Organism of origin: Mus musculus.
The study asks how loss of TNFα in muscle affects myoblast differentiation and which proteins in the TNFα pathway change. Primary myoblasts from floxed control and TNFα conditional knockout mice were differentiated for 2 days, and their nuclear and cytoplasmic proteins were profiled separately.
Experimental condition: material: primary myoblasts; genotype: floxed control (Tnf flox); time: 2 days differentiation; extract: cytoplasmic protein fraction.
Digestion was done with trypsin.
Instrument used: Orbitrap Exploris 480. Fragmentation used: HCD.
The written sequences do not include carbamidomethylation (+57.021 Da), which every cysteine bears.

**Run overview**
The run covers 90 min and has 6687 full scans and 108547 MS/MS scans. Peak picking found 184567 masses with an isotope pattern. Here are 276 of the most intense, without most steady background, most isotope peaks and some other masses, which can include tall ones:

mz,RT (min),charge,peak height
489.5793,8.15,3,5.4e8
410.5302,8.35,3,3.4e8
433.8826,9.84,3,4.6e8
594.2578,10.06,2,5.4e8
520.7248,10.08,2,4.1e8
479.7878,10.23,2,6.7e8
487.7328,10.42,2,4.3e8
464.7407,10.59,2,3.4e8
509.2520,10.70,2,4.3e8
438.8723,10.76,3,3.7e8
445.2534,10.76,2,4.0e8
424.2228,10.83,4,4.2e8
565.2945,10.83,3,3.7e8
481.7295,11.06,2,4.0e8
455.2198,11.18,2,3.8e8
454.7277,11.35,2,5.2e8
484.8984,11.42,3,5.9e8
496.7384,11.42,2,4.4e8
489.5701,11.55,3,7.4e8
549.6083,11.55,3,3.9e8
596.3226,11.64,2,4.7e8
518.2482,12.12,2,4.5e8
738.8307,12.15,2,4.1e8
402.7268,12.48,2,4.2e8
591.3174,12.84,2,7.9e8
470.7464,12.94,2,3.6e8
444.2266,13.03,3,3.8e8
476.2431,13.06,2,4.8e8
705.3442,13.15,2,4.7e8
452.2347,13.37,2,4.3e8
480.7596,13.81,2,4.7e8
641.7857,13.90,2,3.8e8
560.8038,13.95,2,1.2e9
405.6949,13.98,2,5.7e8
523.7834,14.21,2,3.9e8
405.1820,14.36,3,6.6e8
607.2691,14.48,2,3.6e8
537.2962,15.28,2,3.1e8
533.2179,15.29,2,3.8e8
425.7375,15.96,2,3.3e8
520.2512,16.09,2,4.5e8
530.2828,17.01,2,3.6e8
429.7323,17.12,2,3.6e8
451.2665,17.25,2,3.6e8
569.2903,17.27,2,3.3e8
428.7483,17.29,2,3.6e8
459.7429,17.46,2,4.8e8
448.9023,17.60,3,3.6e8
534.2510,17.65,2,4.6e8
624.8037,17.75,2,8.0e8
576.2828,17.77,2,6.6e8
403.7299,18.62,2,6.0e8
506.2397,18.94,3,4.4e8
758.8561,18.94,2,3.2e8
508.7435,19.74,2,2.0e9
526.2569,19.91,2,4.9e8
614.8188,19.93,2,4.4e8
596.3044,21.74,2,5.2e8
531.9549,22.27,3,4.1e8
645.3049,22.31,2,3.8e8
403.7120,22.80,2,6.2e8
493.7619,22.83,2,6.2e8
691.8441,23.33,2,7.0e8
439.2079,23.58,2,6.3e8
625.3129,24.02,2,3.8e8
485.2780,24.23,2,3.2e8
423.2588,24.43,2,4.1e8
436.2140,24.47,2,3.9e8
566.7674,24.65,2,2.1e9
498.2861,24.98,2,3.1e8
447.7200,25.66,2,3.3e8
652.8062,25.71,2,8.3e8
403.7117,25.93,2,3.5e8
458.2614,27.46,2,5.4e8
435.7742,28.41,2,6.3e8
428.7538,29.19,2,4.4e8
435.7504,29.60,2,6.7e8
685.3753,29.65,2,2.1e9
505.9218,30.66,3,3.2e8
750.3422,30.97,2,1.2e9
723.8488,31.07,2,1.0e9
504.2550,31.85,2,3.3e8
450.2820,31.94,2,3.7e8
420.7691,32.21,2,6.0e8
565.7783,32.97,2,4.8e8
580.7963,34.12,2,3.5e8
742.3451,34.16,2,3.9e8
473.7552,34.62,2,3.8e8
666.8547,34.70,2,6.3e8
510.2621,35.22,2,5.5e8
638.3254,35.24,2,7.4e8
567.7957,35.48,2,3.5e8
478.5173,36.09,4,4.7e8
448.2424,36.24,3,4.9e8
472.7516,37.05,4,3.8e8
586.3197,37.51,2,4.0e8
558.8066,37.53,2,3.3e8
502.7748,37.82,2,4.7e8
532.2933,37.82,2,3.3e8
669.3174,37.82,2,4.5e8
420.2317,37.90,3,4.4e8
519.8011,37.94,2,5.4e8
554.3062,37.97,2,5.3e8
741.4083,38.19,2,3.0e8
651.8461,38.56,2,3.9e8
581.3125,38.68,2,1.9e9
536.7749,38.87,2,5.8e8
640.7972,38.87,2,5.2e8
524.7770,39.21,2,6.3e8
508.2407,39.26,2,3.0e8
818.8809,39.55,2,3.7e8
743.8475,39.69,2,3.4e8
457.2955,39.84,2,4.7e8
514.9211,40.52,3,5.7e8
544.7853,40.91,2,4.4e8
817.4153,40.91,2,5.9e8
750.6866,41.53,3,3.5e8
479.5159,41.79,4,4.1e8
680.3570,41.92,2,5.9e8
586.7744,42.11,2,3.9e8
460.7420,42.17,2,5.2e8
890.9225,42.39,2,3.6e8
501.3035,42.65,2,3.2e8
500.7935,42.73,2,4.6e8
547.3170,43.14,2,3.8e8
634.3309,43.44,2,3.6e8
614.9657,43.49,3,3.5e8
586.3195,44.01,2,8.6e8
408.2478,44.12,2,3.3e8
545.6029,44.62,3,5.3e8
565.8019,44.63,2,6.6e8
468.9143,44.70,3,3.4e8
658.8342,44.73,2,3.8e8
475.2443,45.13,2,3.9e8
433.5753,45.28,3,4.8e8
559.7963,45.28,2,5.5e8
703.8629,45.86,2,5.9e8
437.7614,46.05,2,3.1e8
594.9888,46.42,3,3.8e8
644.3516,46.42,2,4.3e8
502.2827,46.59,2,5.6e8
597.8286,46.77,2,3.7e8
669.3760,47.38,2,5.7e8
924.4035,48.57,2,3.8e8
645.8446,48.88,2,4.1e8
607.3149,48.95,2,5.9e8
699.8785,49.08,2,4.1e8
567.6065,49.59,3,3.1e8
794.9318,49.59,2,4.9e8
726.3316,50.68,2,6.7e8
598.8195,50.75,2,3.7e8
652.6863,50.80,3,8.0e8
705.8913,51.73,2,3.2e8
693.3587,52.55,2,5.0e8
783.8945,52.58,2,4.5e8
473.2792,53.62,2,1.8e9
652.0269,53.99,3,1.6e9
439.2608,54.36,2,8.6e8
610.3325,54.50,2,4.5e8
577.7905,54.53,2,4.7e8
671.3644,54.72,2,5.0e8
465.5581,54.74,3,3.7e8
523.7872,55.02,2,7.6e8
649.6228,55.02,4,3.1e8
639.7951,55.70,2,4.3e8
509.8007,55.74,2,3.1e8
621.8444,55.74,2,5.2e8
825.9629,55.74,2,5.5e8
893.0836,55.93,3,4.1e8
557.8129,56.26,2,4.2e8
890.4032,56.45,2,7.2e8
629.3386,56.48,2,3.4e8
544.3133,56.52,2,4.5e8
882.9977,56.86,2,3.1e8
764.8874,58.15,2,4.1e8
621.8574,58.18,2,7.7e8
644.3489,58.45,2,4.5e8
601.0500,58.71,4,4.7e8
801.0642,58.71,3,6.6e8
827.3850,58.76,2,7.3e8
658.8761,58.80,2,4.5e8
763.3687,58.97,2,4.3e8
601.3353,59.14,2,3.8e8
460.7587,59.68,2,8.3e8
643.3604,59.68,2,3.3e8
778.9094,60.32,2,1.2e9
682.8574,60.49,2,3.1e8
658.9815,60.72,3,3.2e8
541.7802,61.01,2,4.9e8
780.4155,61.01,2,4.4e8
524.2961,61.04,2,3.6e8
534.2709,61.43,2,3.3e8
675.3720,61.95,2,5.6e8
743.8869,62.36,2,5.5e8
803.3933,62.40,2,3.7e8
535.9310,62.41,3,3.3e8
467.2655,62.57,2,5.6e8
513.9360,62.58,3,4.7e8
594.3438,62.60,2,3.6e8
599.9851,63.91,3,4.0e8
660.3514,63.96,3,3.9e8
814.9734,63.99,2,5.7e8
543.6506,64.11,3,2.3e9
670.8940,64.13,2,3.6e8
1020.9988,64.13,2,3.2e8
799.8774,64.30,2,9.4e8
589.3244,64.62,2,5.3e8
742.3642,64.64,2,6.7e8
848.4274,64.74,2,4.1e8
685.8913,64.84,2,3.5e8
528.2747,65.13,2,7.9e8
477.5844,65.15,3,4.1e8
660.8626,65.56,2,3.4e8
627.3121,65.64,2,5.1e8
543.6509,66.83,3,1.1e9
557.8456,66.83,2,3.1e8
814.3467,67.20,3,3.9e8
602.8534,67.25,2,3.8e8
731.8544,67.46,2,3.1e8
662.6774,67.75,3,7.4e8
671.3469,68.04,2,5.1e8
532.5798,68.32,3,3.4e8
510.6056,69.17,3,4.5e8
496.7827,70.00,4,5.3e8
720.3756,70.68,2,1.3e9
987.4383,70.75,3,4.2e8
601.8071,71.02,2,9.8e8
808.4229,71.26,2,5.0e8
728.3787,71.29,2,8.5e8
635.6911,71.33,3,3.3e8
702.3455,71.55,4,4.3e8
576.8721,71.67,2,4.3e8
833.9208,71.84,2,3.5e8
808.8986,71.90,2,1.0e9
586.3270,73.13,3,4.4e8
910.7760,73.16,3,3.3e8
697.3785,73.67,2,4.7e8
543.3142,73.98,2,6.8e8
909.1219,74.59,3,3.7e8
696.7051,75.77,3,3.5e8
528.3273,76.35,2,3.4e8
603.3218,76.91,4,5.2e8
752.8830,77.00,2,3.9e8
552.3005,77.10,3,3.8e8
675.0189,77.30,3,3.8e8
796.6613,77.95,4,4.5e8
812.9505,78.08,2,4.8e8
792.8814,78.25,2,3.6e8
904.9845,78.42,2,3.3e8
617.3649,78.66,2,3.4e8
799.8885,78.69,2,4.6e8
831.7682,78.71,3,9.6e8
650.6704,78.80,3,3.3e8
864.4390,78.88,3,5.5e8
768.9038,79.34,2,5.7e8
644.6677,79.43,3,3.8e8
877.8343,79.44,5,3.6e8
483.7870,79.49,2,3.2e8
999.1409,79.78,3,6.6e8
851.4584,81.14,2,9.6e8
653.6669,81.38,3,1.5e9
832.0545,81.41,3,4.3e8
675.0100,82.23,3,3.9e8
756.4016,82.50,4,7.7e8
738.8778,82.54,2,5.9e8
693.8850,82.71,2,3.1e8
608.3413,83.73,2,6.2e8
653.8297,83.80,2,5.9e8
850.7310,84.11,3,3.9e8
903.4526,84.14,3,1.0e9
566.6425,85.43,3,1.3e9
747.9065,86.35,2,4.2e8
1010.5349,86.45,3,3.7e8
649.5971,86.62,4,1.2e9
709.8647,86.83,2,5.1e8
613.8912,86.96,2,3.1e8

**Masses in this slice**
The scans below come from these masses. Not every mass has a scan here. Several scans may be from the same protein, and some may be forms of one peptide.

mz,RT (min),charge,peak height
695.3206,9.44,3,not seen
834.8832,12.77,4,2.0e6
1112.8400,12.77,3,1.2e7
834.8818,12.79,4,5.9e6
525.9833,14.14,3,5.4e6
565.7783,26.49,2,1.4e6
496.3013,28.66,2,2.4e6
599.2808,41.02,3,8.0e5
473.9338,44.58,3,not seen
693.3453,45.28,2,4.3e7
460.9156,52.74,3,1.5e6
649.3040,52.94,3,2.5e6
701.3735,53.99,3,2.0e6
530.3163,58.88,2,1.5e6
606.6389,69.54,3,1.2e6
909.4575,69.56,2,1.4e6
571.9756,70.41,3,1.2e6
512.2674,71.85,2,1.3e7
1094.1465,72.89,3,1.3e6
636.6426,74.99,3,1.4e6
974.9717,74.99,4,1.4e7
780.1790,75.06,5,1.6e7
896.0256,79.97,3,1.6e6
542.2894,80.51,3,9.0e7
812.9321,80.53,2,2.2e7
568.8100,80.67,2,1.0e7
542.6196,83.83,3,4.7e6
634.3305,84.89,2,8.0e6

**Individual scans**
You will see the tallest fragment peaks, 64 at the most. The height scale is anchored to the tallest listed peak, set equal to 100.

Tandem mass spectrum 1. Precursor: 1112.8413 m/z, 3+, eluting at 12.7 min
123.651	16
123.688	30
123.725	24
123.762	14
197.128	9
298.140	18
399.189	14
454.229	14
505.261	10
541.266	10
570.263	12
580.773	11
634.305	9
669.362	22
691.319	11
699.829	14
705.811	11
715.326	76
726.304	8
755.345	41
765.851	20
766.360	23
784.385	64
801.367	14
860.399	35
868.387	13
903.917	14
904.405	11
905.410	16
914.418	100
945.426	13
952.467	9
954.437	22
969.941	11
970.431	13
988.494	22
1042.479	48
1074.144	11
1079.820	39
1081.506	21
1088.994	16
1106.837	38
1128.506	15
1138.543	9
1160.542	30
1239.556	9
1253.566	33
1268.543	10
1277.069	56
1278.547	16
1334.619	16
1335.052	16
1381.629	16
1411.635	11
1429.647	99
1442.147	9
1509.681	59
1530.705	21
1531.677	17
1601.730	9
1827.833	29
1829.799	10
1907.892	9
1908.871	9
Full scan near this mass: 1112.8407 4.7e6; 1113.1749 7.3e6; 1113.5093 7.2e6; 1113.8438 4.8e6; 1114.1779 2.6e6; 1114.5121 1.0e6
Proposed peptide: VPQESKDPAEGN(deam)GAQPEATPGDGDKPEETQEK, 98%
From: Neutral alpha-glucosidase AB (Ganab, Q8BHN3)
Assigned peaks: 914.418 is y17++; 1429.647 is y13; 715.326 is y13++; 784.385 is b7; 1509.681 is b15; 1277.069 is y25++; 1042.479 is y20++; 755.345 is b15++; 1079.820 is y31+++; 1106.837 is parent-H2O+++; 860.399 is y7; 1253.566 is b12; 1160.542 is y10; 1827.833 is y17; 766.360 is b7-H2O; 954.437 is b19++; 669.362 is b6; 988.494 is y8; 1081.506 is b10; 1530.705 is y14; 765.851 is y14++; 298.140 is internal PAE; 1088.994 is b22++; 1381.629 is b14; 905.410 is y17-H2O++; 1128.506 is y22++; 801.367 is y15++; 454.229 is b4; 903.917 is b18++; 399.189 is internal PEAT; 945.426 is b19-H2O++; 868.387 is b17++; 580.773 is y10++; 691.319 is b14++; 1411.635 is y13-H2O; 969.941 is y18-NH3++; 541.266 is b5; 505.261 is y4; 1268.543 is y25-NH3++; 952.467 is b9; 197.128 is b2; 634.305 is y5; 1907.892 is b19; 1138.543 is b11; 1601.730 is y15; 1442.147 is y28++

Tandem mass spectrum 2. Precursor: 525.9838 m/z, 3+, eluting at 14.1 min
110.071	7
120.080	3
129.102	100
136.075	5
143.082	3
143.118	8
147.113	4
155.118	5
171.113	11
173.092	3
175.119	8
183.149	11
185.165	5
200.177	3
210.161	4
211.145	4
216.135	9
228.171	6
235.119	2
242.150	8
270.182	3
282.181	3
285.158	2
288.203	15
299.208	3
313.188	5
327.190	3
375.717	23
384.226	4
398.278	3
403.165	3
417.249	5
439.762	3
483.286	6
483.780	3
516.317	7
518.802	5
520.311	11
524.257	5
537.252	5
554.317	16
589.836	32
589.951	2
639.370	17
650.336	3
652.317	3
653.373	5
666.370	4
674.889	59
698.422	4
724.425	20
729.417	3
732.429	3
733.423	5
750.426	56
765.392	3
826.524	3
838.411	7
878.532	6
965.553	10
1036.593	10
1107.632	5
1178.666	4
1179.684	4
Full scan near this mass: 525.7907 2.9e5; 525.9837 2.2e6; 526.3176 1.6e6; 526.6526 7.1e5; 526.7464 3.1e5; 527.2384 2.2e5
Proposed peptide: KVAVAAASKPHVEIR, 99%
From: Cellular retinoic acid-binding protein 1 (Crabp1, P62965)
Assigned peaks: 674.889 is y13++; 750.426 is y6; 589.836 is y11++; 375.717 is y6++; 724.425 is y14++; 639.370 is y12++; 554.317 is y10++; 288.203 is y2; 520.311 is parent-NH3+++; 171.113 is internal VA; 965.553 is y8; 1036.593 is y9; 216.135 is internal SK; 175.119 is y1; 242.150 is internal AVA; 143.118 is internal VA-CO; 516.317 is y4; 110.071 is imm(H); 878.532 is y7; 228.171 is b2; 483.286 is y8++; 518.802 is y9++; 313.188 is internal SKP; 653.373 is y5; 417.249 is y3; 1107.632 is y10; 1178.666 is y11; 384.226 is internal ASKP; 666.370 is y13-NH3++; 210.161 is b2-H2O; 698.422 is b8; 211.145 is b2-NH3; 299.208 is b3; 200.177 is a2; 327.190 is y5++; 282.181 is b3-NH3; 270.182 is internal VAV; 398.278 is b4; 143.082 is internal AA; 439.762 is y7++; 826.524 is b9; 235.119 is internal PH

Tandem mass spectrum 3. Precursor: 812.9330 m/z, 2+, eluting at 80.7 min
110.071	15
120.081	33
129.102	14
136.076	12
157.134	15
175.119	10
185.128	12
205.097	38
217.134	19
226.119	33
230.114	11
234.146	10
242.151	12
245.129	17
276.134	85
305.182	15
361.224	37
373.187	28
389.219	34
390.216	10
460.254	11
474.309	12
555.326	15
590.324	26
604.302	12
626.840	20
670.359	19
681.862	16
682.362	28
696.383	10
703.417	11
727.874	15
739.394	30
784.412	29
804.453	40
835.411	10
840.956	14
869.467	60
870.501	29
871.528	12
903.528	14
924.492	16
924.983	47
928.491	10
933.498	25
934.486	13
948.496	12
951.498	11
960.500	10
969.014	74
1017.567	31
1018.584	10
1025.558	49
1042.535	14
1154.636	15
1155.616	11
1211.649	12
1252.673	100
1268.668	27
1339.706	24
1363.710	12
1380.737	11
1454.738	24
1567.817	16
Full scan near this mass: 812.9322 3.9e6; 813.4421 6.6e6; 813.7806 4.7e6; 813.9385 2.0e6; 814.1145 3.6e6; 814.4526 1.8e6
Proposed peptide: FPQPLNMLEHLASK, 99%
From: Neutral alpha-glucosidase AB (Ganab, Q8BHN3)
Assigned peaks: 1252.673 is y11; 120.081 is imm(F); 739.394 is y13++; 373.187 is b3; 682.362 is y12-NH3++; 626.840 is y11++; 217.134 is a2; 245.129 is b2; 681.862 is y12-H2O++; 555.326 is y5; 305.182 is y3; 110.071 is imm(H); 129.102 is y1-H2O; 1042.535 is y9; 1363.710 is y12-NH3; 604.302 is b10++; 1155.616 is y10; 1380.737 is y12; 234.146 is y2; 928.491 is y8

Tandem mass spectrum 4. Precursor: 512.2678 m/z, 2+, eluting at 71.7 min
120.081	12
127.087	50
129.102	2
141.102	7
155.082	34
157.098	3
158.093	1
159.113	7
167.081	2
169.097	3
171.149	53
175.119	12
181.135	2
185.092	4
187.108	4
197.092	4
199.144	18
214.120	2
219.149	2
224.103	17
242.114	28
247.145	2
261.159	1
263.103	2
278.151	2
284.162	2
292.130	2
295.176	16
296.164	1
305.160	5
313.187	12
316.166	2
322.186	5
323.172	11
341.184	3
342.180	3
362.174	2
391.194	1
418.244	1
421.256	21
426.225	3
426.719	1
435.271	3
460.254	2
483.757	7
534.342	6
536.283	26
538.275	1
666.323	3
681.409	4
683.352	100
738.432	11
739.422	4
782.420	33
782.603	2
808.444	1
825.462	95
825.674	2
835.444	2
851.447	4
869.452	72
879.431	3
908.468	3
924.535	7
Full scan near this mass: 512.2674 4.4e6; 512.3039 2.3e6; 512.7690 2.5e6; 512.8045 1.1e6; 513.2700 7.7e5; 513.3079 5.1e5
Proposed peptide: GPSVFDVFR, 99%
From: Neutral alpha-glucosidase AB (Ganab, Q8BHN3)
Assigned peaks: 683.352 is y5; 869.452 is y7; 127.087 is a2; 155.082 is b2; 782.420 is y6; 242.114 is b3; 536.283 is y4; 421.256 is y3; 224.103 is b3-H2O; 120.081 is imm(F); 313.187 is a4; 175.119 is y1; 323.172 is b4-H2O; 159.113 is internal SV-CO; 483.757 is y8++; 305.160 is y2-NH3; 322.186 is y2; 185.092 is internal PS; 187.108 is internal SV; 851.447 is y7-H2O; 342.180 is y5++; 666.323 is y5-NH3; 341.184 is b4; 426.225 is y7-H2O++; 157.098 is internal PS-CO; 169.097 is internal SV-H2O; 219.149 is internal VF-CO; 167.081 is internal PS-H2O; 247.145 is internal VF; 362.174 is internal VFD; 214.120 is a3; 263.103 is internal FD; 284.162 is internal PSV; 426.719 is y7-NH3++; 158.093 is y1-NH3

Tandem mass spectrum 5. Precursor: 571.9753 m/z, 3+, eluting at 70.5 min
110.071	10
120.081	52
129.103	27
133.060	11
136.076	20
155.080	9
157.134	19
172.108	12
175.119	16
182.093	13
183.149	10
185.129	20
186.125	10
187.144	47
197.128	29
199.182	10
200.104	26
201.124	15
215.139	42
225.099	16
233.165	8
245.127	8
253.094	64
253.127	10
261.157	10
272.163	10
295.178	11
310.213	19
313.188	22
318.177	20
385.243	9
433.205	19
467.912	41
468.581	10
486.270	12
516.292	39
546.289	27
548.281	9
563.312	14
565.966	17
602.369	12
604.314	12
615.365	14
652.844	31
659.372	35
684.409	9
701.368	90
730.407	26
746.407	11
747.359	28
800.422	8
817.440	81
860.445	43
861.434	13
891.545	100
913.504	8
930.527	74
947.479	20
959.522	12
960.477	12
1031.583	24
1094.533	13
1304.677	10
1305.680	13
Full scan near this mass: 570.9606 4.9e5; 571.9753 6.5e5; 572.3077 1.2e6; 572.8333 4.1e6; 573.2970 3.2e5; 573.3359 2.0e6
Proposed peptide: QALPPLFSLGYHQSR, 99%
From: Neutral alpha-glucosidase AB (Ganab, Q8BHN3)
Assigned peaks: 701.368 is y12++; 120.081 is imm(F); 860.445 is y7; 467.912 is y12+++; 652.844 is y11++; 747.359 is y6; 200.104 is b2; 313.188 is b3; 947.479 is y8; 136.076 is imm(Y); 565.966 is parent-H2O+++; 175.119 is y1; 1094.533 is y9; 182.093 is b2-H2O; 1305.680 is y11 isotope; 604.314 is y10++; 172.108 is a2; 602.369 is b6-H2O; 295.178 is b3-H2O; 110.071 is imm(H); 1304.677 is y11; 245.127 is y2-NH3

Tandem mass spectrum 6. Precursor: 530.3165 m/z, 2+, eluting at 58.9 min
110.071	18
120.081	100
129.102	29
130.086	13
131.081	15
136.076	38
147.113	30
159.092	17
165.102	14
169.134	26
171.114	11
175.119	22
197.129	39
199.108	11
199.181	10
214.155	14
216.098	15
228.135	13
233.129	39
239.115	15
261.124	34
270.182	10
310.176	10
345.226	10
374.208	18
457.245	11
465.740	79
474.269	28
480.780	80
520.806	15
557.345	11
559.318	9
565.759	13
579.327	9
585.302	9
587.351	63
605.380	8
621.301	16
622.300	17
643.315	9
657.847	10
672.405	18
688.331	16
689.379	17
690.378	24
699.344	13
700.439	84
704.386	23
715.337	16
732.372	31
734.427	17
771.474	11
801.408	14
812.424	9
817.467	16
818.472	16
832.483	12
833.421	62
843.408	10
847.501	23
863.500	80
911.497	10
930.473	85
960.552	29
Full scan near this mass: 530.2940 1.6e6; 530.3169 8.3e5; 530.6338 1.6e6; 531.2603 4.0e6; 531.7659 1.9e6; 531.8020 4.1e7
Proposed peptide: VPKGVFSGLR, 90%
From: Biglycan (Bgn, P28653)
Assigned peaks: 120.081 is imm(F); 863.500 is y8; 480.780 is y9++; 197.129 is b2; 960.552 is y9; 169.134 is a2; 175.119 is y1; 345.226 is y3; 579.327 is y5

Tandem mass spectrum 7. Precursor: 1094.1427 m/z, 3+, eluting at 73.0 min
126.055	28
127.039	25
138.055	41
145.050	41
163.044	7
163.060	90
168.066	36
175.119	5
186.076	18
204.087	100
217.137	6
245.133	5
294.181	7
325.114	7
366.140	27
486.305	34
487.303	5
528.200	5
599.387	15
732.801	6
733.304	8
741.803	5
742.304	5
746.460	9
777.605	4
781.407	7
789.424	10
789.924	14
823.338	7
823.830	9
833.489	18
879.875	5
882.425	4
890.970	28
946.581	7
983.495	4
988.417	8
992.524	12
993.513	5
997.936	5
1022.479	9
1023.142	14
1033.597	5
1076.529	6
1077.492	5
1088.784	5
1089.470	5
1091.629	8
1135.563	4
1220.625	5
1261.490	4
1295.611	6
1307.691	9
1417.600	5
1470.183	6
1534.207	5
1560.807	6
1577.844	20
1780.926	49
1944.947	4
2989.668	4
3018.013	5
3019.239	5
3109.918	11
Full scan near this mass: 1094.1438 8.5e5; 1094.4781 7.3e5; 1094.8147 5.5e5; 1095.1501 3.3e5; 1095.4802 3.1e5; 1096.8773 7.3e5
Proposed peptide: MIEN(HexNAc2Hex8)GSLSFLPTLR, 90%
From: Biglycan (Bgn, P28653)
Assigned peaks: 204.087 is HexNAc; 1780.926 is Y1; 138.055 is HexNAc fragment; 168.066 is HexNAc-2H2O; 486.305 is y4; 890.970 is Y1++; 366.140 is HexHexNAc; 1577.844 is Y0; 833.489 is y7; 186.076 is HexNAc-H2O; 599.387 is y5; 789.924 is Y0++ isotope; 789.424 is Y0++; 746.460 is y6; 946.581 is y8; 217.137 is a2; 528.200 is Hex2HexNAc; 175.119 is y1; 245.133 is b2; 1033.597 is y9

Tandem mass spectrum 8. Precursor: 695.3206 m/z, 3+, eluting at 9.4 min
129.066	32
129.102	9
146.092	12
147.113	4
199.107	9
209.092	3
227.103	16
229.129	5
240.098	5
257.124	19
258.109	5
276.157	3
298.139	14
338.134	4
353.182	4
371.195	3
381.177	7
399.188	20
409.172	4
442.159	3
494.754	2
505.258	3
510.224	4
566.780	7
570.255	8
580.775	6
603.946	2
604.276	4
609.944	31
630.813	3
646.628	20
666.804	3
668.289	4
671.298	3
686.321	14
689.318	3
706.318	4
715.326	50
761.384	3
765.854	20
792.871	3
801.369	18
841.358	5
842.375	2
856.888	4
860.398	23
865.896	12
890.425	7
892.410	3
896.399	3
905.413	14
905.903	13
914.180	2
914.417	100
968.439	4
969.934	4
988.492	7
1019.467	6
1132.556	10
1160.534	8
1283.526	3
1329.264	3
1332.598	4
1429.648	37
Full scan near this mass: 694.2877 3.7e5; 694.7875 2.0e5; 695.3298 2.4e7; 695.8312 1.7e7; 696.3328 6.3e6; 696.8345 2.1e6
Relative to scan 1, this peptide measures about 1252.56 Da lighter. The peaks in common include that scan's y8, y10, y10++, y13, y13++, y14++, y15++ and y17++. Moved by the same mass: scan 1's b14 to 129.066 (b2 here), b15 to 257.124 (b3 here).
Proposed peptide: GAQPEATPGDGDKPEETQEK, 99%
From: Neutral alpha-glucosidase AB (Ganab, Q8BHN3)
Assigned peaks: 914.417 is y17++; 715.326 is y13++; 1429.648 is y13; 129.066 is b2; 609.944 is y17+++; 860.398 is y7; 399.188 is internal PEAT; 765.854 is y14++; 257.124 is b3; 801.369 is y15++; 227.103 is internal PE; 905.413 is y17-H2O++; 298.139 is internal PEA; 905.903 is y17-NH3++; 865.896 is y16++; 199.107 is internal TP; 129.102 is y1-H2O; 1160.534 is y10; 570.255 is internal PGDGDK; 988.492 is y8; 580.775 is y10++; 240.098 is b3-NH3; 229.129 is a3; 258.109 is internal QE; 969.934 is y18-NH3++; 706.318 is y13-H2O++; 856.888 is y16-H2O++; 147.113 is y1; 604.276 is b13-NH3++; 1332.598 is y12; 896.399 is b18-NH3++; 442.159 is internal PGDGD; 505.258 is y4; 689.318 is parent-H2O+++; 666.804 is y12++; 276.157 is y2; 209.092 is internal PE-H2O; 842.375 is y7-H2O; 494.754 is y8++

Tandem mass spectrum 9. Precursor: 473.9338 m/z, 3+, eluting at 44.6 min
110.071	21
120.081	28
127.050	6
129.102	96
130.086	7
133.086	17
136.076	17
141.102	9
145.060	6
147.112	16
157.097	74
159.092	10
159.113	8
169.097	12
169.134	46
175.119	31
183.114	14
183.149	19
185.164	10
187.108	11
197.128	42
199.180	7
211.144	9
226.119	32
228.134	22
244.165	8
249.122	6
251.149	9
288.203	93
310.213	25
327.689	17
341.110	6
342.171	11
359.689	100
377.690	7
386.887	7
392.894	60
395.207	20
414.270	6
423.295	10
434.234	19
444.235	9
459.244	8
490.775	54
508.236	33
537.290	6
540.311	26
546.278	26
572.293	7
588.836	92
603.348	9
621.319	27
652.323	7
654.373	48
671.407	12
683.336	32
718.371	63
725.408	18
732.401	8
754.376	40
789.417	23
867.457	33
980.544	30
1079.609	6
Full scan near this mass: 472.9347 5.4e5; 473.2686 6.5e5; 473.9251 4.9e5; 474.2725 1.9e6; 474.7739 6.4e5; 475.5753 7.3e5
Proposed peptide: GSVPVLLAHSFHR, 99%
From: Neutral alpha-glucosidase AB (Ganab, Q8BHN3)
Assigned peaks: 588.836 is y10++; 392.894 is y10+++; 490.775 is y8++; 754.376 is y6; 867.457 is y7; 683.336 is y5; 226.119 is b3-H2O; 175.119 is y1; 980.544 is y8; 120.081 is imm(F); 540.311 is y9++; 546.278 is y4; 310.213 is internal PVL; 110.071 is imm(H); 434.234 is y7++; 342.171 is y5++; 423.295 is internal PVLL; 459.244 is y3; 377.690 is y6++; 145.060 is b2; 1079.609 is y9; 127.050 is b2-H2O

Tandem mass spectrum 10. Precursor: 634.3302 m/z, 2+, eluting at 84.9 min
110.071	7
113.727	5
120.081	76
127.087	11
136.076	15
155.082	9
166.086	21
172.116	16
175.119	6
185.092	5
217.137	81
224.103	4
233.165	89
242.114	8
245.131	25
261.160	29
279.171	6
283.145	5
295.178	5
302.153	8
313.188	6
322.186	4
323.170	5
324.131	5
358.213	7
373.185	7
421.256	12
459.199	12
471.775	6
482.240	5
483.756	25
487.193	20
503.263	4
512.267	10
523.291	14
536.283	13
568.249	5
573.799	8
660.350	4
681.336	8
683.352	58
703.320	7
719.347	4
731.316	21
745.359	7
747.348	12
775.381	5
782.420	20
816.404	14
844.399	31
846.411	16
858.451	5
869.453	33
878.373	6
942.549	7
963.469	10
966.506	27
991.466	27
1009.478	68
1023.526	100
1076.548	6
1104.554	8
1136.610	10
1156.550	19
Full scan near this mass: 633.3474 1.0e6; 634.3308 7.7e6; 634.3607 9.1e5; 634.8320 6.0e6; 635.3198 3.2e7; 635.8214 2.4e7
Compared with scan 4, the neutral mass is about 244.12 Da heavier. The peaks in common include scan 4's y1, y2, y3, y4, y5, y6, y7 and y8++.
Proposed peptide: MLGPSVFDVFR, 99%
From: Neutral alpha-glucosidase AB (Ganab, Q8BHN3)
Assigned peaks: 1023.526 is y9; 217.137 is a2; 120.081 is imm(F); 683.352 is y5; 869.453 is y7; 966.506 is y8; 483.756 is y8++; 245.131 is b2; 782.420 is y6; 536.283 is y4; 421.256 is y3; 127.087 is internal GP-CO; 1136.610 is y10; 512.267 is y9++; 155.082 is internal GP; 302.153 is b3; 242.114 is internal GPS; 175.119 is y1; 185.092 is internal PS; 322.186 is y2; 224.103 is internal GPS-H2O; 503.263 is y9-H2O++

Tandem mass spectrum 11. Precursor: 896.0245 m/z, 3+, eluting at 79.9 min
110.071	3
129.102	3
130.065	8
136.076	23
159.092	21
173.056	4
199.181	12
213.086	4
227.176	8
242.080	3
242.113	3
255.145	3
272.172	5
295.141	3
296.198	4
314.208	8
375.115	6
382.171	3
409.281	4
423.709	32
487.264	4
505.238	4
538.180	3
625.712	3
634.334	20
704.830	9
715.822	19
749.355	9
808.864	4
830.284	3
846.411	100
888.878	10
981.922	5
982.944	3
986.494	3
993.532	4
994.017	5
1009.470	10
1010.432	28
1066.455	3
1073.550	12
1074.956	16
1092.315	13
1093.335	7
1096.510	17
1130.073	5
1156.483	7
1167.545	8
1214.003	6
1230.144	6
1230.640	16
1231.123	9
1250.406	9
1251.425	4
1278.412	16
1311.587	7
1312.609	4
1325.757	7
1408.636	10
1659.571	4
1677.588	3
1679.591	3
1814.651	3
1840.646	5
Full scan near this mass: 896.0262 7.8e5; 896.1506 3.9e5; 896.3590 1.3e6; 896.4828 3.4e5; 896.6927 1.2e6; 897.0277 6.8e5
Proposed peptide: unknown

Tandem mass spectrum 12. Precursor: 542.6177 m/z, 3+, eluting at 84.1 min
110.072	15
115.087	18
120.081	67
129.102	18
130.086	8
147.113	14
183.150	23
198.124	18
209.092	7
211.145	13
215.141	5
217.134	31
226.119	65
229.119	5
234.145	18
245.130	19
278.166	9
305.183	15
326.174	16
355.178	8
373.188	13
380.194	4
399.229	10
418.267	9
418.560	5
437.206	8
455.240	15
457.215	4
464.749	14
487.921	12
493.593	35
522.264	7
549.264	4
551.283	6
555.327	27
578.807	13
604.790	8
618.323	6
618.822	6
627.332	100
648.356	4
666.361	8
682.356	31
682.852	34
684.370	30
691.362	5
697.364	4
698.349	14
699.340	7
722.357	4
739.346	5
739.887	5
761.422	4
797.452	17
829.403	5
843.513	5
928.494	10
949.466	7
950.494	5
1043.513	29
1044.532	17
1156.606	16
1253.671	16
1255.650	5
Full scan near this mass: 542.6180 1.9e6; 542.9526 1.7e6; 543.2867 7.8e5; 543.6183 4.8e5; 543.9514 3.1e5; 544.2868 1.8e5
Against scan 3, this peptide measures about 0.98 Da heavier. Shared peaks include scan 3's b2, b3, y2, y3, y5 and y8. Moved by the same mass, divided by the ion's charge: that scan's b10++ to 604.790, y9 to 1043.513, y10 to 1156.606, y11 to 1253.671, y11++ to 627.332.
Proposed peptide: FPQPLN(deam)MLEHLASK, 99%
From: Neutral alpha-glucosidase AB (Ganab, Q8BHN3)
Assigned peaks: 627.332 is y11++; 120.081 is imm(F); 226.119 is internal PQ; 493.593 is y13+++; 682.852 is y12-NH3++; 217.134 is a2; 682.356 is y12-H2O++; 684.370 is y6; 1043.513 is y9; 555.327 is y5; 183.150 is internal PL-CO; 245.130 is b2; 234.145 is y2; 129.102 is y1-H2O; 198.124 is internal PQ-CO; 797.452 is y7; 1156.606 is y10; 1253.671 is y11; 326.174 is internal PLN(deam); 110.072 is imm(H); 305.183 is y3; 698.349 is b6; 464.749 is y8++; 147.113 is y1; 373.188 is b3; 578.807 is y10++; 211.145 is internal PL; 399.229 is y7++; 928.494 is y8; 418.267 is y4; 278.166 is y5++; 666.361 is y6-H2O; 604.790 is b10++; 130.086 is y1-NH3; 355.178 is b3-H2O; 522.264 is y9++; 699.340 is internal PLN(deam)MLE; 551.283 is internal PQPLN(deam); 618.822 is y11-NH3++; 618.323 is y11-H2O++; 691.362 is y12++; 739.887 is y13++; 418.560 is y11+++; 229.119 is internal LN(deam); 457.215 is internal PLN(deam)M; 380.194 is internal LEH

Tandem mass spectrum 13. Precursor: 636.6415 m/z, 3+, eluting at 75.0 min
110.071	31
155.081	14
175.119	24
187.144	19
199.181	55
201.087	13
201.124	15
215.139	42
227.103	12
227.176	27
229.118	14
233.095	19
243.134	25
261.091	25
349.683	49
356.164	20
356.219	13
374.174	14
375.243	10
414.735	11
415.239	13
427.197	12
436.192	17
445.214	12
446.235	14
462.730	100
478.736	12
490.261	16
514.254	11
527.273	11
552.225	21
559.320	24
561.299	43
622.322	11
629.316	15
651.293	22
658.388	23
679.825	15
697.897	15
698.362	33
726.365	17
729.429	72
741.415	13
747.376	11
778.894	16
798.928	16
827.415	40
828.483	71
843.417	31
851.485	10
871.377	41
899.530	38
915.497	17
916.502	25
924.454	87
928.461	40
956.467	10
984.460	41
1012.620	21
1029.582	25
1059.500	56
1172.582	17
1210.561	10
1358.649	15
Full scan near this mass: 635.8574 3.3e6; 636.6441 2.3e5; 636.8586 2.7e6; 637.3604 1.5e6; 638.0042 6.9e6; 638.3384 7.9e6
Proposed peptide: PGMEHVYGIPEHADSLR, 99%
From: Neutral alpha-glucosidase AB (Ganab, Q8BHN3)
Assigned peaks: 462.730 is y8++; 924.454 is y8; 349.683 is y6++; 561.299 is y5; 871.377 is b8; 984.460 is b9; 698.362 is y6; 110.071 is imm(H); 175.119 is y1; 651.293 is b6; 552.225 is b5; 436.192 is b8++; 490.261 is y4; 629.316 is y11++; 155.081 is b2; 747.376 is y13++; 1210.561 is b11; 956.467 is a9

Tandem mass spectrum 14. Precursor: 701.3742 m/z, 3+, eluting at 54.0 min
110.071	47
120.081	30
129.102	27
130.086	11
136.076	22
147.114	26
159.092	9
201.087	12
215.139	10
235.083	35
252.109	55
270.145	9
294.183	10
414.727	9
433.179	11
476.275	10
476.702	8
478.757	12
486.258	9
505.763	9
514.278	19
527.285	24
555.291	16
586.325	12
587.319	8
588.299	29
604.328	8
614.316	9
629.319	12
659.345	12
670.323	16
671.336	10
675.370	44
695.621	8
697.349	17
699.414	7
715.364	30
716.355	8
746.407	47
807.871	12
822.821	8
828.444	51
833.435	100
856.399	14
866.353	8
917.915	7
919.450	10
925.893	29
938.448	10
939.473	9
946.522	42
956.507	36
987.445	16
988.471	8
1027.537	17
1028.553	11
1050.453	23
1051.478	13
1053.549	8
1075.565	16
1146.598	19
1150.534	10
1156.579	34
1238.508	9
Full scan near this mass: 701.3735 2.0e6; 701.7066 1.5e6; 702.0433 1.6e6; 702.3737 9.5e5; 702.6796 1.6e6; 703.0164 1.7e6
Proposed peptide: KEEVQTLQAELSAAQTEVK, 99%
From: Coiled-coil domain-containing protein 186 (Ccdc186, Q8C9S4)
Assigned peaks: 833.435 is y8; 828.444 is b7; 746.407 is y7; 675.370 is y6; 946.522 is y9; 956.507 is b8; 1156.579 is b10; 715.364 is b6; 129.102 is y1-H2O; 147.114 is y1; 1146.598 is y11; 514.278 is b9++; 1027.537 is b9; 697.349 is b6-H2O; 1075.565 is y10; 586.325 is y5-H2O; 201.087 is internal AE; 478.757 is b8++; 629.319 is y12-NH3++; 130.086 is y1-NH3; 476.275 is y4; 215.139 is internal TL; 486.258 is b4; 414.727 is b7++; 614.316 is b5; 505.763 is b9-NH3++; 939.473 is b8-NH3; 604.328 is y5

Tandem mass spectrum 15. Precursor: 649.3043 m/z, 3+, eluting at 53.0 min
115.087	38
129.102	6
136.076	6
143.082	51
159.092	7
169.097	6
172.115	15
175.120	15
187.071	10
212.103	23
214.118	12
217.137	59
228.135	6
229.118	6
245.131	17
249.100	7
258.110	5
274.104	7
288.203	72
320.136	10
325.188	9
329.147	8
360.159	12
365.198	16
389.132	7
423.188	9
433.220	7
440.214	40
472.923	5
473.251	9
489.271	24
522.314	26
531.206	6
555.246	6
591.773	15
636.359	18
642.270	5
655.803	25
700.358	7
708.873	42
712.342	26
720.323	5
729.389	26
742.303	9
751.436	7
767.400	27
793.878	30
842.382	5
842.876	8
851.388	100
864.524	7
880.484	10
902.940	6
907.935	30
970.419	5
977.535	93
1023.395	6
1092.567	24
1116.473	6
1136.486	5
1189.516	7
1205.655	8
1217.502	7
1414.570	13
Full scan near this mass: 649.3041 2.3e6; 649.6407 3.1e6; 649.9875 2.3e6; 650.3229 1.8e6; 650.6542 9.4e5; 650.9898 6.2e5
Proposed peptide: MLDYLQGSGETPQTDIR with a sodium ion in place of a proton (+21.982 Da); the site is not settled, 90%
From: Neutral alpha-glucosidase AB (Ganab, Q8BHN3)
Assigned peaks: 851.388 is y15++; 288.203 is y2; 217.137 is a2; 793.878 is y14++; 907.935 is y16++; 729.389 is y6; 712.342 is y13++; 655.803 is y12++; 245.131 is b2; 365.198 is y6++; 175.120 is y1; 591.773 is y11++; 360.159 is b3; 842.876 is y15-NH3++; 1189.516 is a11; 1217.502 is b11; 1116.473 is b10; 136.076 is imm(Y); 229.118 is internal LD; 842.382 is y15-H2O++

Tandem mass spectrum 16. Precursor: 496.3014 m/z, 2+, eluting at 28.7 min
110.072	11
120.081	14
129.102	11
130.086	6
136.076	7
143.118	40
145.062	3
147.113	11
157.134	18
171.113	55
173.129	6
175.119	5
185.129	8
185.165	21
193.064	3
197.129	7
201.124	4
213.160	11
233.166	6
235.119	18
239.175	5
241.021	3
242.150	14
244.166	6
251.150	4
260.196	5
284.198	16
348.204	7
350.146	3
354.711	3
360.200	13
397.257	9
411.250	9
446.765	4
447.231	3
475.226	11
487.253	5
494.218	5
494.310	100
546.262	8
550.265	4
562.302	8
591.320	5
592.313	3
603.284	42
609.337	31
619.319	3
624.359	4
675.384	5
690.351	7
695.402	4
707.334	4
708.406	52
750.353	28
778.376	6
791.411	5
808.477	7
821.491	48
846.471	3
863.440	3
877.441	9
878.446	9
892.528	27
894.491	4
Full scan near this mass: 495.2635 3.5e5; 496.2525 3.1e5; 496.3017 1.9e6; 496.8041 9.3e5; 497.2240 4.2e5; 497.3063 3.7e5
Proposed peptide: VAIVDPHIK, 99%
From: Neutral alpha-glucosidase AB (Ganab, Q8BHN3)
Assigned peaks: 494.310 is y4; 171.113 is b2; 708.406 is y6; 821.491 is y7; 143.118 is a2; 609.337 is y5; 892.528 is y8; 185.165 is internal IV-CO; 235.119 is internal PH; 157.134 is internal AI-CO; 284.198 is b3; 147.113 is y1; 213.160 is internal IV; 110.072 is imm(H); 129.102 is y1-H2O; 411.250 is y7++; 397.257 is y3; 185.129 is internal AI; 348.204 is internal PHI; 130.086 is y1-NH3; 260.196 is y2; 251.150 is internal HI; 446.765 is y8++; 354.711 is y6++; 350.146 is internal DPH; 592.313 is y5-NH3

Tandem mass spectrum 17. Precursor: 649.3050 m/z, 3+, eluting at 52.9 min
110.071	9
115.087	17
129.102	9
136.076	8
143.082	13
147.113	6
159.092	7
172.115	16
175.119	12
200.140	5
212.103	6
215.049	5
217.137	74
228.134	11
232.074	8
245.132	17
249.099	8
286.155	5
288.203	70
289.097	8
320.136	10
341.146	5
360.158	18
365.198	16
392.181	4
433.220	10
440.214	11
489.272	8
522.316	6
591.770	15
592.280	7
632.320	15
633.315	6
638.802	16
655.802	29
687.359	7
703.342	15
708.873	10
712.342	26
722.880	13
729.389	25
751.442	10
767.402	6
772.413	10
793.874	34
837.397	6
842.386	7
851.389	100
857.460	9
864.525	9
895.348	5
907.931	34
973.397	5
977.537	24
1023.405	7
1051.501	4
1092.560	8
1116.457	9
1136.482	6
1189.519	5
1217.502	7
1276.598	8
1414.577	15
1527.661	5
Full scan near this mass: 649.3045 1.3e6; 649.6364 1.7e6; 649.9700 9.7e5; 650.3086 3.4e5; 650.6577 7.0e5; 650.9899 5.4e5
Same precursor as scan 15 and at about the same time. The peaks in common include scan 15's y6, y6++, y11++, y12++, y13++, y14++, y15++ and y16++.
Proposed peptide: MLDYLQGSGETPQTDIR plus a sodium ion in place of a proton (+21.982 Da), site not determined, 90%
From: Neutral alpha-glucosidase AB (Ganab, Q8BHN3)
Assigned peaks: 851.389 is y15++; 217.137 is a2; 288.203 is y2; 793.874 is y14++; 907.931 is y16++; 655.802 is y12++; 712.342 is y13++; 729.389 is y6; 360.158 is b3; 245.132 is b2; 365.198 is y6++; 703.342 is y13-H2O++; 591.770 is y11++; 175.119 is y1; 1116.457 is b10; 136.076 is imm(Y); 1217.502 is b11; 842.386 is y15-H2O++; 1189.519 is a11; 392.181 is internal LDY

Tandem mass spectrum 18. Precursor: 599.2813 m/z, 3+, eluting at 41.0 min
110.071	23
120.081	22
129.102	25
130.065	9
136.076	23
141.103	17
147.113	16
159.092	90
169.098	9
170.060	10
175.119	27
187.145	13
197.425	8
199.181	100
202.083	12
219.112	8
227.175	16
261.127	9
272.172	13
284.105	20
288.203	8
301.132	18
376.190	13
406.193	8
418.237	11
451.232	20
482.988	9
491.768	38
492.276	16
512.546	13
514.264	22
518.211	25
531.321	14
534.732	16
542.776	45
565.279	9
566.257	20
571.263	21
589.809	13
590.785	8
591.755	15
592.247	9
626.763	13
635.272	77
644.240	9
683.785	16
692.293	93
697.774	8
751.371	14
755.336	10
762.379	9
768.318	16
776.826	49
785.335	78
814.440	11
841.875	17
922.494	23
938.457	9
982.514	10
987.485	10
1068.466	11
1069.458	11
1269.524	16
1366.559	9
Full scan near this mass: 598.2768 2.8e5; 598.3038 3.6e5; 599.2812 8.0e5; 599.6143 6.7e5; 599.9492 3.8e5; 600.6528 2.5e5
Proposed peptide: LLWNSNSDDGKDFER, 99%
From: Ribosome-releasing factor 2, mitochondrial (Gfm2, Q8R2Q4)
Assigned peaks: 199.181 is a2; 692.293 is y12++; 159.092 is imm(W); 785.335 is y13++; 635.272 is y11++; 776.826 is y13-NH3++; 175.119 is y1; 120.081 is imm(F); 566.257 is y4; 451.232 is y3; 301.132 is internal WN; 841.875 is y14++; 1269.524 is y11; 227.175 is b2; 534.732 is y9++; 683.785 is y12-NH3++; 591.755 is y10++; 751.371 is y6; 376.190 is y6++; 626.763 is y11-NH3++; 202.083 is internal NS; 1068.466 is y9; 1366.559 is y12-NH3

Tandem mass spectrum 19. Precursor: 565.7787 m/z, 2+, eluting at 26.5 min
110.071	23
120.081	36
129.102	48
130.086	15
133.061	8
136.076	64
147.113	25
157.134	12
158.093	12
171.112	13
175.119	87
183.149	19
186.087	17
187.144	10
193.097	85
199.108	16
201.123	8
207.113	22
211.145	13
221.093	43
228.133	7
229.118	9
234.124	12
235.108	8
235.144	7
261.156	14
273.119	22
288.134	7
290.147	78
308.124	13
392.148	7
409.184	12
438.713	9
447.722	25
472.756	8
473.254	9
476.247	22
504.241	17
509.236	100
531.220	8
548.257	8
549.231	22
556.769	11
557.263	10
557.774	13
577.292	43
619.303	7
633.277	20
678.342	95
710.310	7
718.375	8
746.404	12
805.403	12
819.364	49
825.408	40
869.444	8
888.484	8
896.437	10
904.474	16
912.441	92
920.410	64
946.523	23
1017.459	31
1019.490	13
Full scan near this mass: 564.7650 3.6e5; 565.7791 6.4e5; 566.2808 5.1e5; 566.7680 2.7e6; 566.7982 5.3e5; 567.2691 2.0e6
Proposed peptide: LPTWENENK, 99%
From: Cellular retinoic acid-binding protein 1 (Crabp1, P62965)
Assigned peaks: 509.236 is y8++; 920.410 is y7; 819.364 is y6; 129.102 is y1-H2O; 1017.459 is y8; 147.113 is y1; 633.277 is y5; 183.149 is a2; 504.241 is y4; 130.086 is y1-NH3; 261.156 is y2; 211.145 is b2; 556.769 is parent-H2O++; 557.263 is parent-NH3++; 531.220 is internal TWEN

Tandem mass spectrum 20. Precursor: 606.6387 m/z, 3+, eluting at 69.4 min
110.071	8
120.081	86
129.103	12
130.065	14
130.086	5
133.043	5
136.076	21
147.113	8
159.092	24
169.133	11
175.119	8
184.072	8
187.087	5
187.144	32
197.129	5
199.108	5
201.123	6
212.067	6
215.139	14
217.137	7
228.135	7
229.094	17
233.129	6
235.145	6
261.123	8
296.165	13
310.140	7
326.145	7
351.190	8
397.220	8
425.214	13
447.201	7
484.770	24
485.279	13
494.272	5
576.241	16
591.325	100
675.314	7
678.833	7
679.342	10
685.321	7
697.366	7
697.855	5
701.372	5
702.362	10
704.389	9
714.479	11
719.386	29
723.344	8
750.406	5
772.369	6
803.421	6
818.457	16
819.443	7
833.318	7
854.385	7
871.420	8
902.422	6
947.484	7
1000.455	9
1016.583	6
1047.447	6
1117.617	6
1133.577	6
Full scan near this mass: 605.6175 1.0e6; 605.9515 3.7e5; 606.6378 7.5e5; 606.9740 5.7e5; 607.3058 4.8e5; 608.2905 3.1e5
Proposed peptide: NNPVPYWEVQPATFR, 99%
From: Biglycan (Bgn, P28653)
Assigned peaks: 591.325 is y5; 120.081 is imm(F); 719.386 is y6; 159.092 is imm(W); 136.076 is imm(Y); 229.094 is b2; 576.241 is internal PYWE; 818.457 is y7; 296.165 is y5++; 425.214 is b4; 169.133 is internal PV-CO; 702.362 is y6-NH3; 1000.455 is b8; 351.190 is y6-H2O++; 261.123 is internal PY; 175.119 is y1; 397.220 is a4; 871.420 is b7; 228.135 is internal VQ; 675.314 is internal PYWEV; 947.484 is y8; 447.201 is internal PYW; 326.145 is b3; 685.321 is b6; 854.385 is b7-NH3; 772.369 is internal PVPYWE; 212.067 is b2-NH3; 233.129 is internal PY-CO; 1133.577 is y9; 494.272 is y4; 197.129 is internal PV; 701.372 is y6-H2O

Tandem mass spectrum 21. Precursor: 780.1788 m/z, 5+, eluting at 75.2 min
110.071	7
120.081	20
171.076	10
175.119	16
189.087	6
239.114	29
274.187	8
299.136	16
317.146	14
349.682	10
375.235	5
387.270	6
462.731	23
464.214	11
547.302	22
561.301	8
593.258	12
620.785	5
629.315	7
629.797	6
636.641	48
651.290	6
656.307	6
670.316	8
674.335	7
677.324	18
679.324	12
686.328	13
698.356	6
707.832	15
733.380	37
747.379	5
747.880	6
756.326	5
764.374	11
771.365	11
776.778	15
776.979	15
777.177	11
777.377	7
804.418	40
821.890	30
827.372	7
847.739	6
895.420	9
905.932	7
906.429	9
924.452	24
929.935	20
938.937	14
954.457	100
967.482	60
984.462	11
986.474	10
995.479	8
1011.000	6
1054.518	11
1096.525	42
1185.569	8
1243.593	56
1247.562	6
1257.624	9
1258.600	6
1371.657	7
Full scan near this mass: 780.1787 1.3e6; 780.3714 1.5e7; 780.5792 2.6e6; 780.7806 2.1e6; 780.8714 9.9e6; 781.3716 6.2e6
Compared with scan 13, the neutral mass is about 1988.95 Da heavier. Recurring here: scan 13's y1, y5, y6, y6++, y8, y8++, y11++ and y13++.
Proposed peptide: THSDSKPYGPTSVGLDFSLPGMEHVYGIPEHADSLR, 99%
From: Neutral alpha-glucosidase AB (Ganab, Q8BHN3)
Assigned peaks: 954.457 is y17++; 636.641 is y17+++; 821.890 is b16++; 239.114 is b2; 924.452 is y8; 462.731 is y8++; 929.935 is b18-H2O++; 120.081 is imm(F); 175.119 is y1; 776.979 is parent-NH3^5 isotope; 776.778 is parent-NH3^5; 707.832 is b14++; 938.937 is b18++; 679.324 is b13++; 1054.518 is y19++; 777.177 is parent-NH3^5 2nd isotope; 764.374 is b15++; 349.682 is y6++; 986.474 is b19-H2O++; 1257.624 is y11; 906.429 is y16++ isotope; 895.420 is b17++; 1185.569 is y21++; 670.316 is b13-H2O++; 561.301 is y5; 995.479 is b19++; 110.071 is imm(H); 777.377 is parent-NH3^5 3rd isotope; 905.932 is y16++; 629.315 is y11++; 674.335 is y18+++; 1011.000 is y18++; 651.290 is internal PGMEHV; 698.356 is y6; 747.880 is y13++ isotope; 656.307 is b6; 375.235 is y3; 620.785 is b12-H2O++; 747.379 is y13++
Probably co-isolated: STQFEYAWCLVR/2 at m/z 780.37, with 189.087 is b2; 274.187 is y2; 317.146 is b3; 387.270 is y3; 464.214 is b4; 547.302 is y4; 593.258 is b5; 733.380 is y5; 756.326 is b6; 804.418 is y6; 967.482 is y7; 1096.525 is y8; 1243.593 is y9; 1371.657 is y10

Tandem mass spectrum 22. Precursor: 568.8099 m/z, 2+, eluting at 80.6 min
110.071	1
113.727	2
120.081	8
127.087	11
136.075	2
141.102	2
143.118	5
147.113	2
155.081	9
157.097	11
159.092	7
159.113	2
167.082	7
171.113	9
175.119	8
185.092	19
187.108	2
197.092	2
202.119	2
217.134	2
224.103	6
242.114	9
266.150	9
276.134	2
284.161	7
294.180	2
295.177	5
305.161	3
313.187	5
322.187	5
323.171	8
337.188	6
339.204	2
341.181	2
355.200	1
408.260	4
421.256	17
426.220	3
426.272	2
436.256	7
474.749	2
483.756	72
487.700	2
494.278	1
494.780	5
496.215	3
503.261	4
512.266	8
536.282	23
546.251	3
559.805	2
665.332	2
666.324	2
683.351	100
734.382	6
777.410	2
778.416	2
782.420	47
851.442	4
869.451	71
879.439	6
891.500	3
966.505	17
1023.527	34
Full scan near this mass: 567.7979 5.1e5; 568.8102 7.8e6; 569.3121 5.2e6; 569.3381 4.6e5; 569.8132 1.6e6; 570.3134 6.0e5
Relative to scan 4, this peptide measures about 113.08 Da heavier. Recurring here: that scan's y1, y2, y3, y4, y5, y6, y7 and y8++. Shifted by that mass: scan 4's b3 to 355.200 (b4 here).
Proposed peptide: LGPSVFDVFR, 99%
From: Neutral alpha-glucosidase AB (Ganab, Q8BHN3)
Assigned peaks: 683.351 is y5; 483.756 is y8++; 869.451 is y7; 782.420 is y6; 1023.527 is y9; 536.282 is y4; 185.092 is internal PS; 421.256 is y3; 966.505 is y8; 127.087 is internal GP-CO; 157.097 is internal PS-CO; 266.150 is internal PSV-H2O; 171.113 is b2; 242.114 is internal GPS; 155.081 is internal GP; 120.081 is imm(F); 512.266 is y9++; 175.119 is y1; 167.082 is internal PS-H2O; 284.161 is internal PSV; 436.256 is b5-H2O; 224.103 is internal GPS-H2O; 337.188 is b4-H2O; 322.187 is y2; 143.118 is a2; 851.442 is y7-H2O; 503.261 is y9-H2O++; 426.220 is y7-H2O++; 305.161 is y2-NH3; 474.749 is y8-H2O++; 341.181 is internal GPSV; 187.108 is internal SV; 159.113 is internal SV-CO; 666.324 is y5-NH3; 559.805 is parent-H2O++; 355.200 is b4

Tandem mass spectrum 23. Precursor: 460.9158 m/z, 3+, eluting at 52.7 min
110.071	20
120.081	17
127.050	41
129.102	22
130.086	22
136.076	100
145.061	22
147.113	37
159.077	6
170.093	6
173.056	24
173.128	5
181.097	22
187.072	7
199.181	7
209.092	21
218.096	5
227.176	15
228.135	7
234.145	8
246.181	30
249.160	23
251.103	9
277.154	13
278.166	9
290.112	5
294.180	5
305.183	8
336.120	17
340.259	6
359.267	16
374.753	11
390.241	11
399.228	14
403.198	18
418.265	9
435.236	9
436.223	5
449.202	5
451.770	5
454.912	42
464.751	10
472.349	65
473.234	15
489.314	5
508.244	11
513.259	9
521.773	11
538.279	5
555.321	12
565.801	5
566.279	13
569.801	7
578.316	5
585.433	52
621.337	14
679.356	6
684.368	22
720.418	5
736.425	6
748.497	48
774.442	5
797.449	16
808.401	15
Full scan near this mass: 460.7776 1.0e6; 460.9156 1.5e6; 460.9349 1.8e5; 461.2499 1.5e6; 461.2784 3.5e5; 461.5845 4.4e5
Relative to scan 3, the neutral mass is about 244.13 Da lighter. Shared peaks include scan 3's y2, y3 and y5. Moved by the same mass: that scan's y8 to 684.368 (y6 here).
Proposed peptide: QPLNMLEHLASK, 99%
From: Neutral alpha-glucosidase AB (Ganab, Q8BHN3)
Assigned peaks: 454.912 is parent-H2O+++; 147.113 is y1; 130.086 is y1-NH3; 684.368 is y6; 129.102 is y1-H2O; 209.092 is b2-NH3; 110.071 is imm(H); 797.449 is y7; 808.401 is b7-H2O; 473.234 is b8-H2O++; 399.228 is y7++; 566.279 is b5-H2O; 555.321 is y5; 521.773 is y9++; 464.751 is y8++; 418.265 is y4; 435.236 is b4-H2O; 278.166 is y5++; 513.259 is y9-NH3++; 234.145 is y2; 305.183 is y3; 569.801 is y10-NH3++; 679.356 is b6-H2O; 578.316 is y10++; 436.223 is b4-NH3

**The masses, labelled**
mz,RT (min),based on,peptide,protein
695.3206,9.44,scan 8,GAQPEATPGDGDKPEETQEK,Ganab
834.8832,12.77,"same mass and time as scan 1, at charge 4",VPQESKDPAEGN(deam)GAQPEATPGDGDKPEETQEK,Ganab
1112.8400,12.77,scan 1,VPQESKDPAEGN(deam)GAQPEATPGDGDKPEETQEK,Ganab
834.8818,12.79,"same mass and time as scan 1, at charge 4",VPQESKDPAEGN(deam)GAQPEATPGDGDKPEETQEK,Ganab
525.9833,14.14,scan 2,KVAVAAASKPHVEIR,Crabp1
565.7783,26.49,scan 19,LPTWENENK,Crabp1
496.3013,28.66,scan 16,VAIVDPHIK,Ganab
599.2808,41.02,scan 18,LLWNSNSDDGKDFER,Gfm2
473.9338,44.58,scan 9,GSVPVLLAHSFHR,Ganab
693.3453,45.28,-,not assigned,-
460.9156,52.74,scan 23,QPLNMLEHLASK,Ganab
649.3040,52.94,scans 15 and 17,MLDYLQGSGETPQTDIR + a sodium ion in place of a proton (+21.982 Da) (site open),Ganab
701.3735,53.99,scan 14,KEEVQTLQAELSAAQTEVK,Ccdc186
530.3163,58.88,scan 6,VPKGVFSGLR,Bgn
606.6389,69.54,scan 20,NNPVPYWEVQPATFR,Bgn
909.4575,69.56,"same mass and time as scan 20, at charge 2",NNPVPYWEVQPATFR,Bgn
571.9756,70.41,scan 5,QALPPLFSLGYHQSR,Ganab
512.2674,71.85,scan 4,GPSVFDVFR,Ganab
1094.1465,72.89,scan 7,MIEN(HexNAc2Hex8)GSLSFLPTLR,Bgn
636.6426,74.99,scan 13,PGMEHVYGIPEHADSLR,Ganab
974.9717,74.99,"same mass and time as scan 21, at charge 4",THSDSKPYGPTSVGLDFSLPGMEHVYGIPEHADSLR,Ganab
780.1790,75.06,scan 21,THSDSKPYGPTSVGLDFSLPGMEHVYGIPEHADSLR,Ganab
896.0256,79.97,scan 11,not assigned,-
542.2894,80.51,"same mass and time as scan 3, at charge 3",FPQPLNMLEHLASK,Ganab
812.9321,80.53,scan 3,FPQPLNMLEHLASK,Ganab
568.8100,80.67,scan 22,LGPSVFDVFR,Ganab
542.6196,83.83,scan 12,FPQPLN(deam)MLEHLASK,Ganab
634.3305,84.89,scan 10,MLGPSVFDVFR,Ganab

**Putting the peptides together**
- Scans 1, 3, 4, 5, 8, 9, 10, 12, 13, 15, 16, 17, 21, 22 and 23: 13 peptides of Neutral alpha-glucosidase AB (Ganab, Q8BHN3). These scans cover residues 186-217, 232-267, 297-309, 338-354, 367-377, 386-400, 446-459 and 464-472 of its 944 residues.
- Scans 2 and 19: 2 peptides of Cellular retinoic acid-binding protein 1 (Crabp1, P62965). These scans cover residues 31-45 and 85-93 of its 137 residues.
- Scans 6, 7 and 20: 3 peptides of Biglycan (Bgn, P28653). These scans cover residues 175-184, 268-281 and 340-354 of its 369 residues.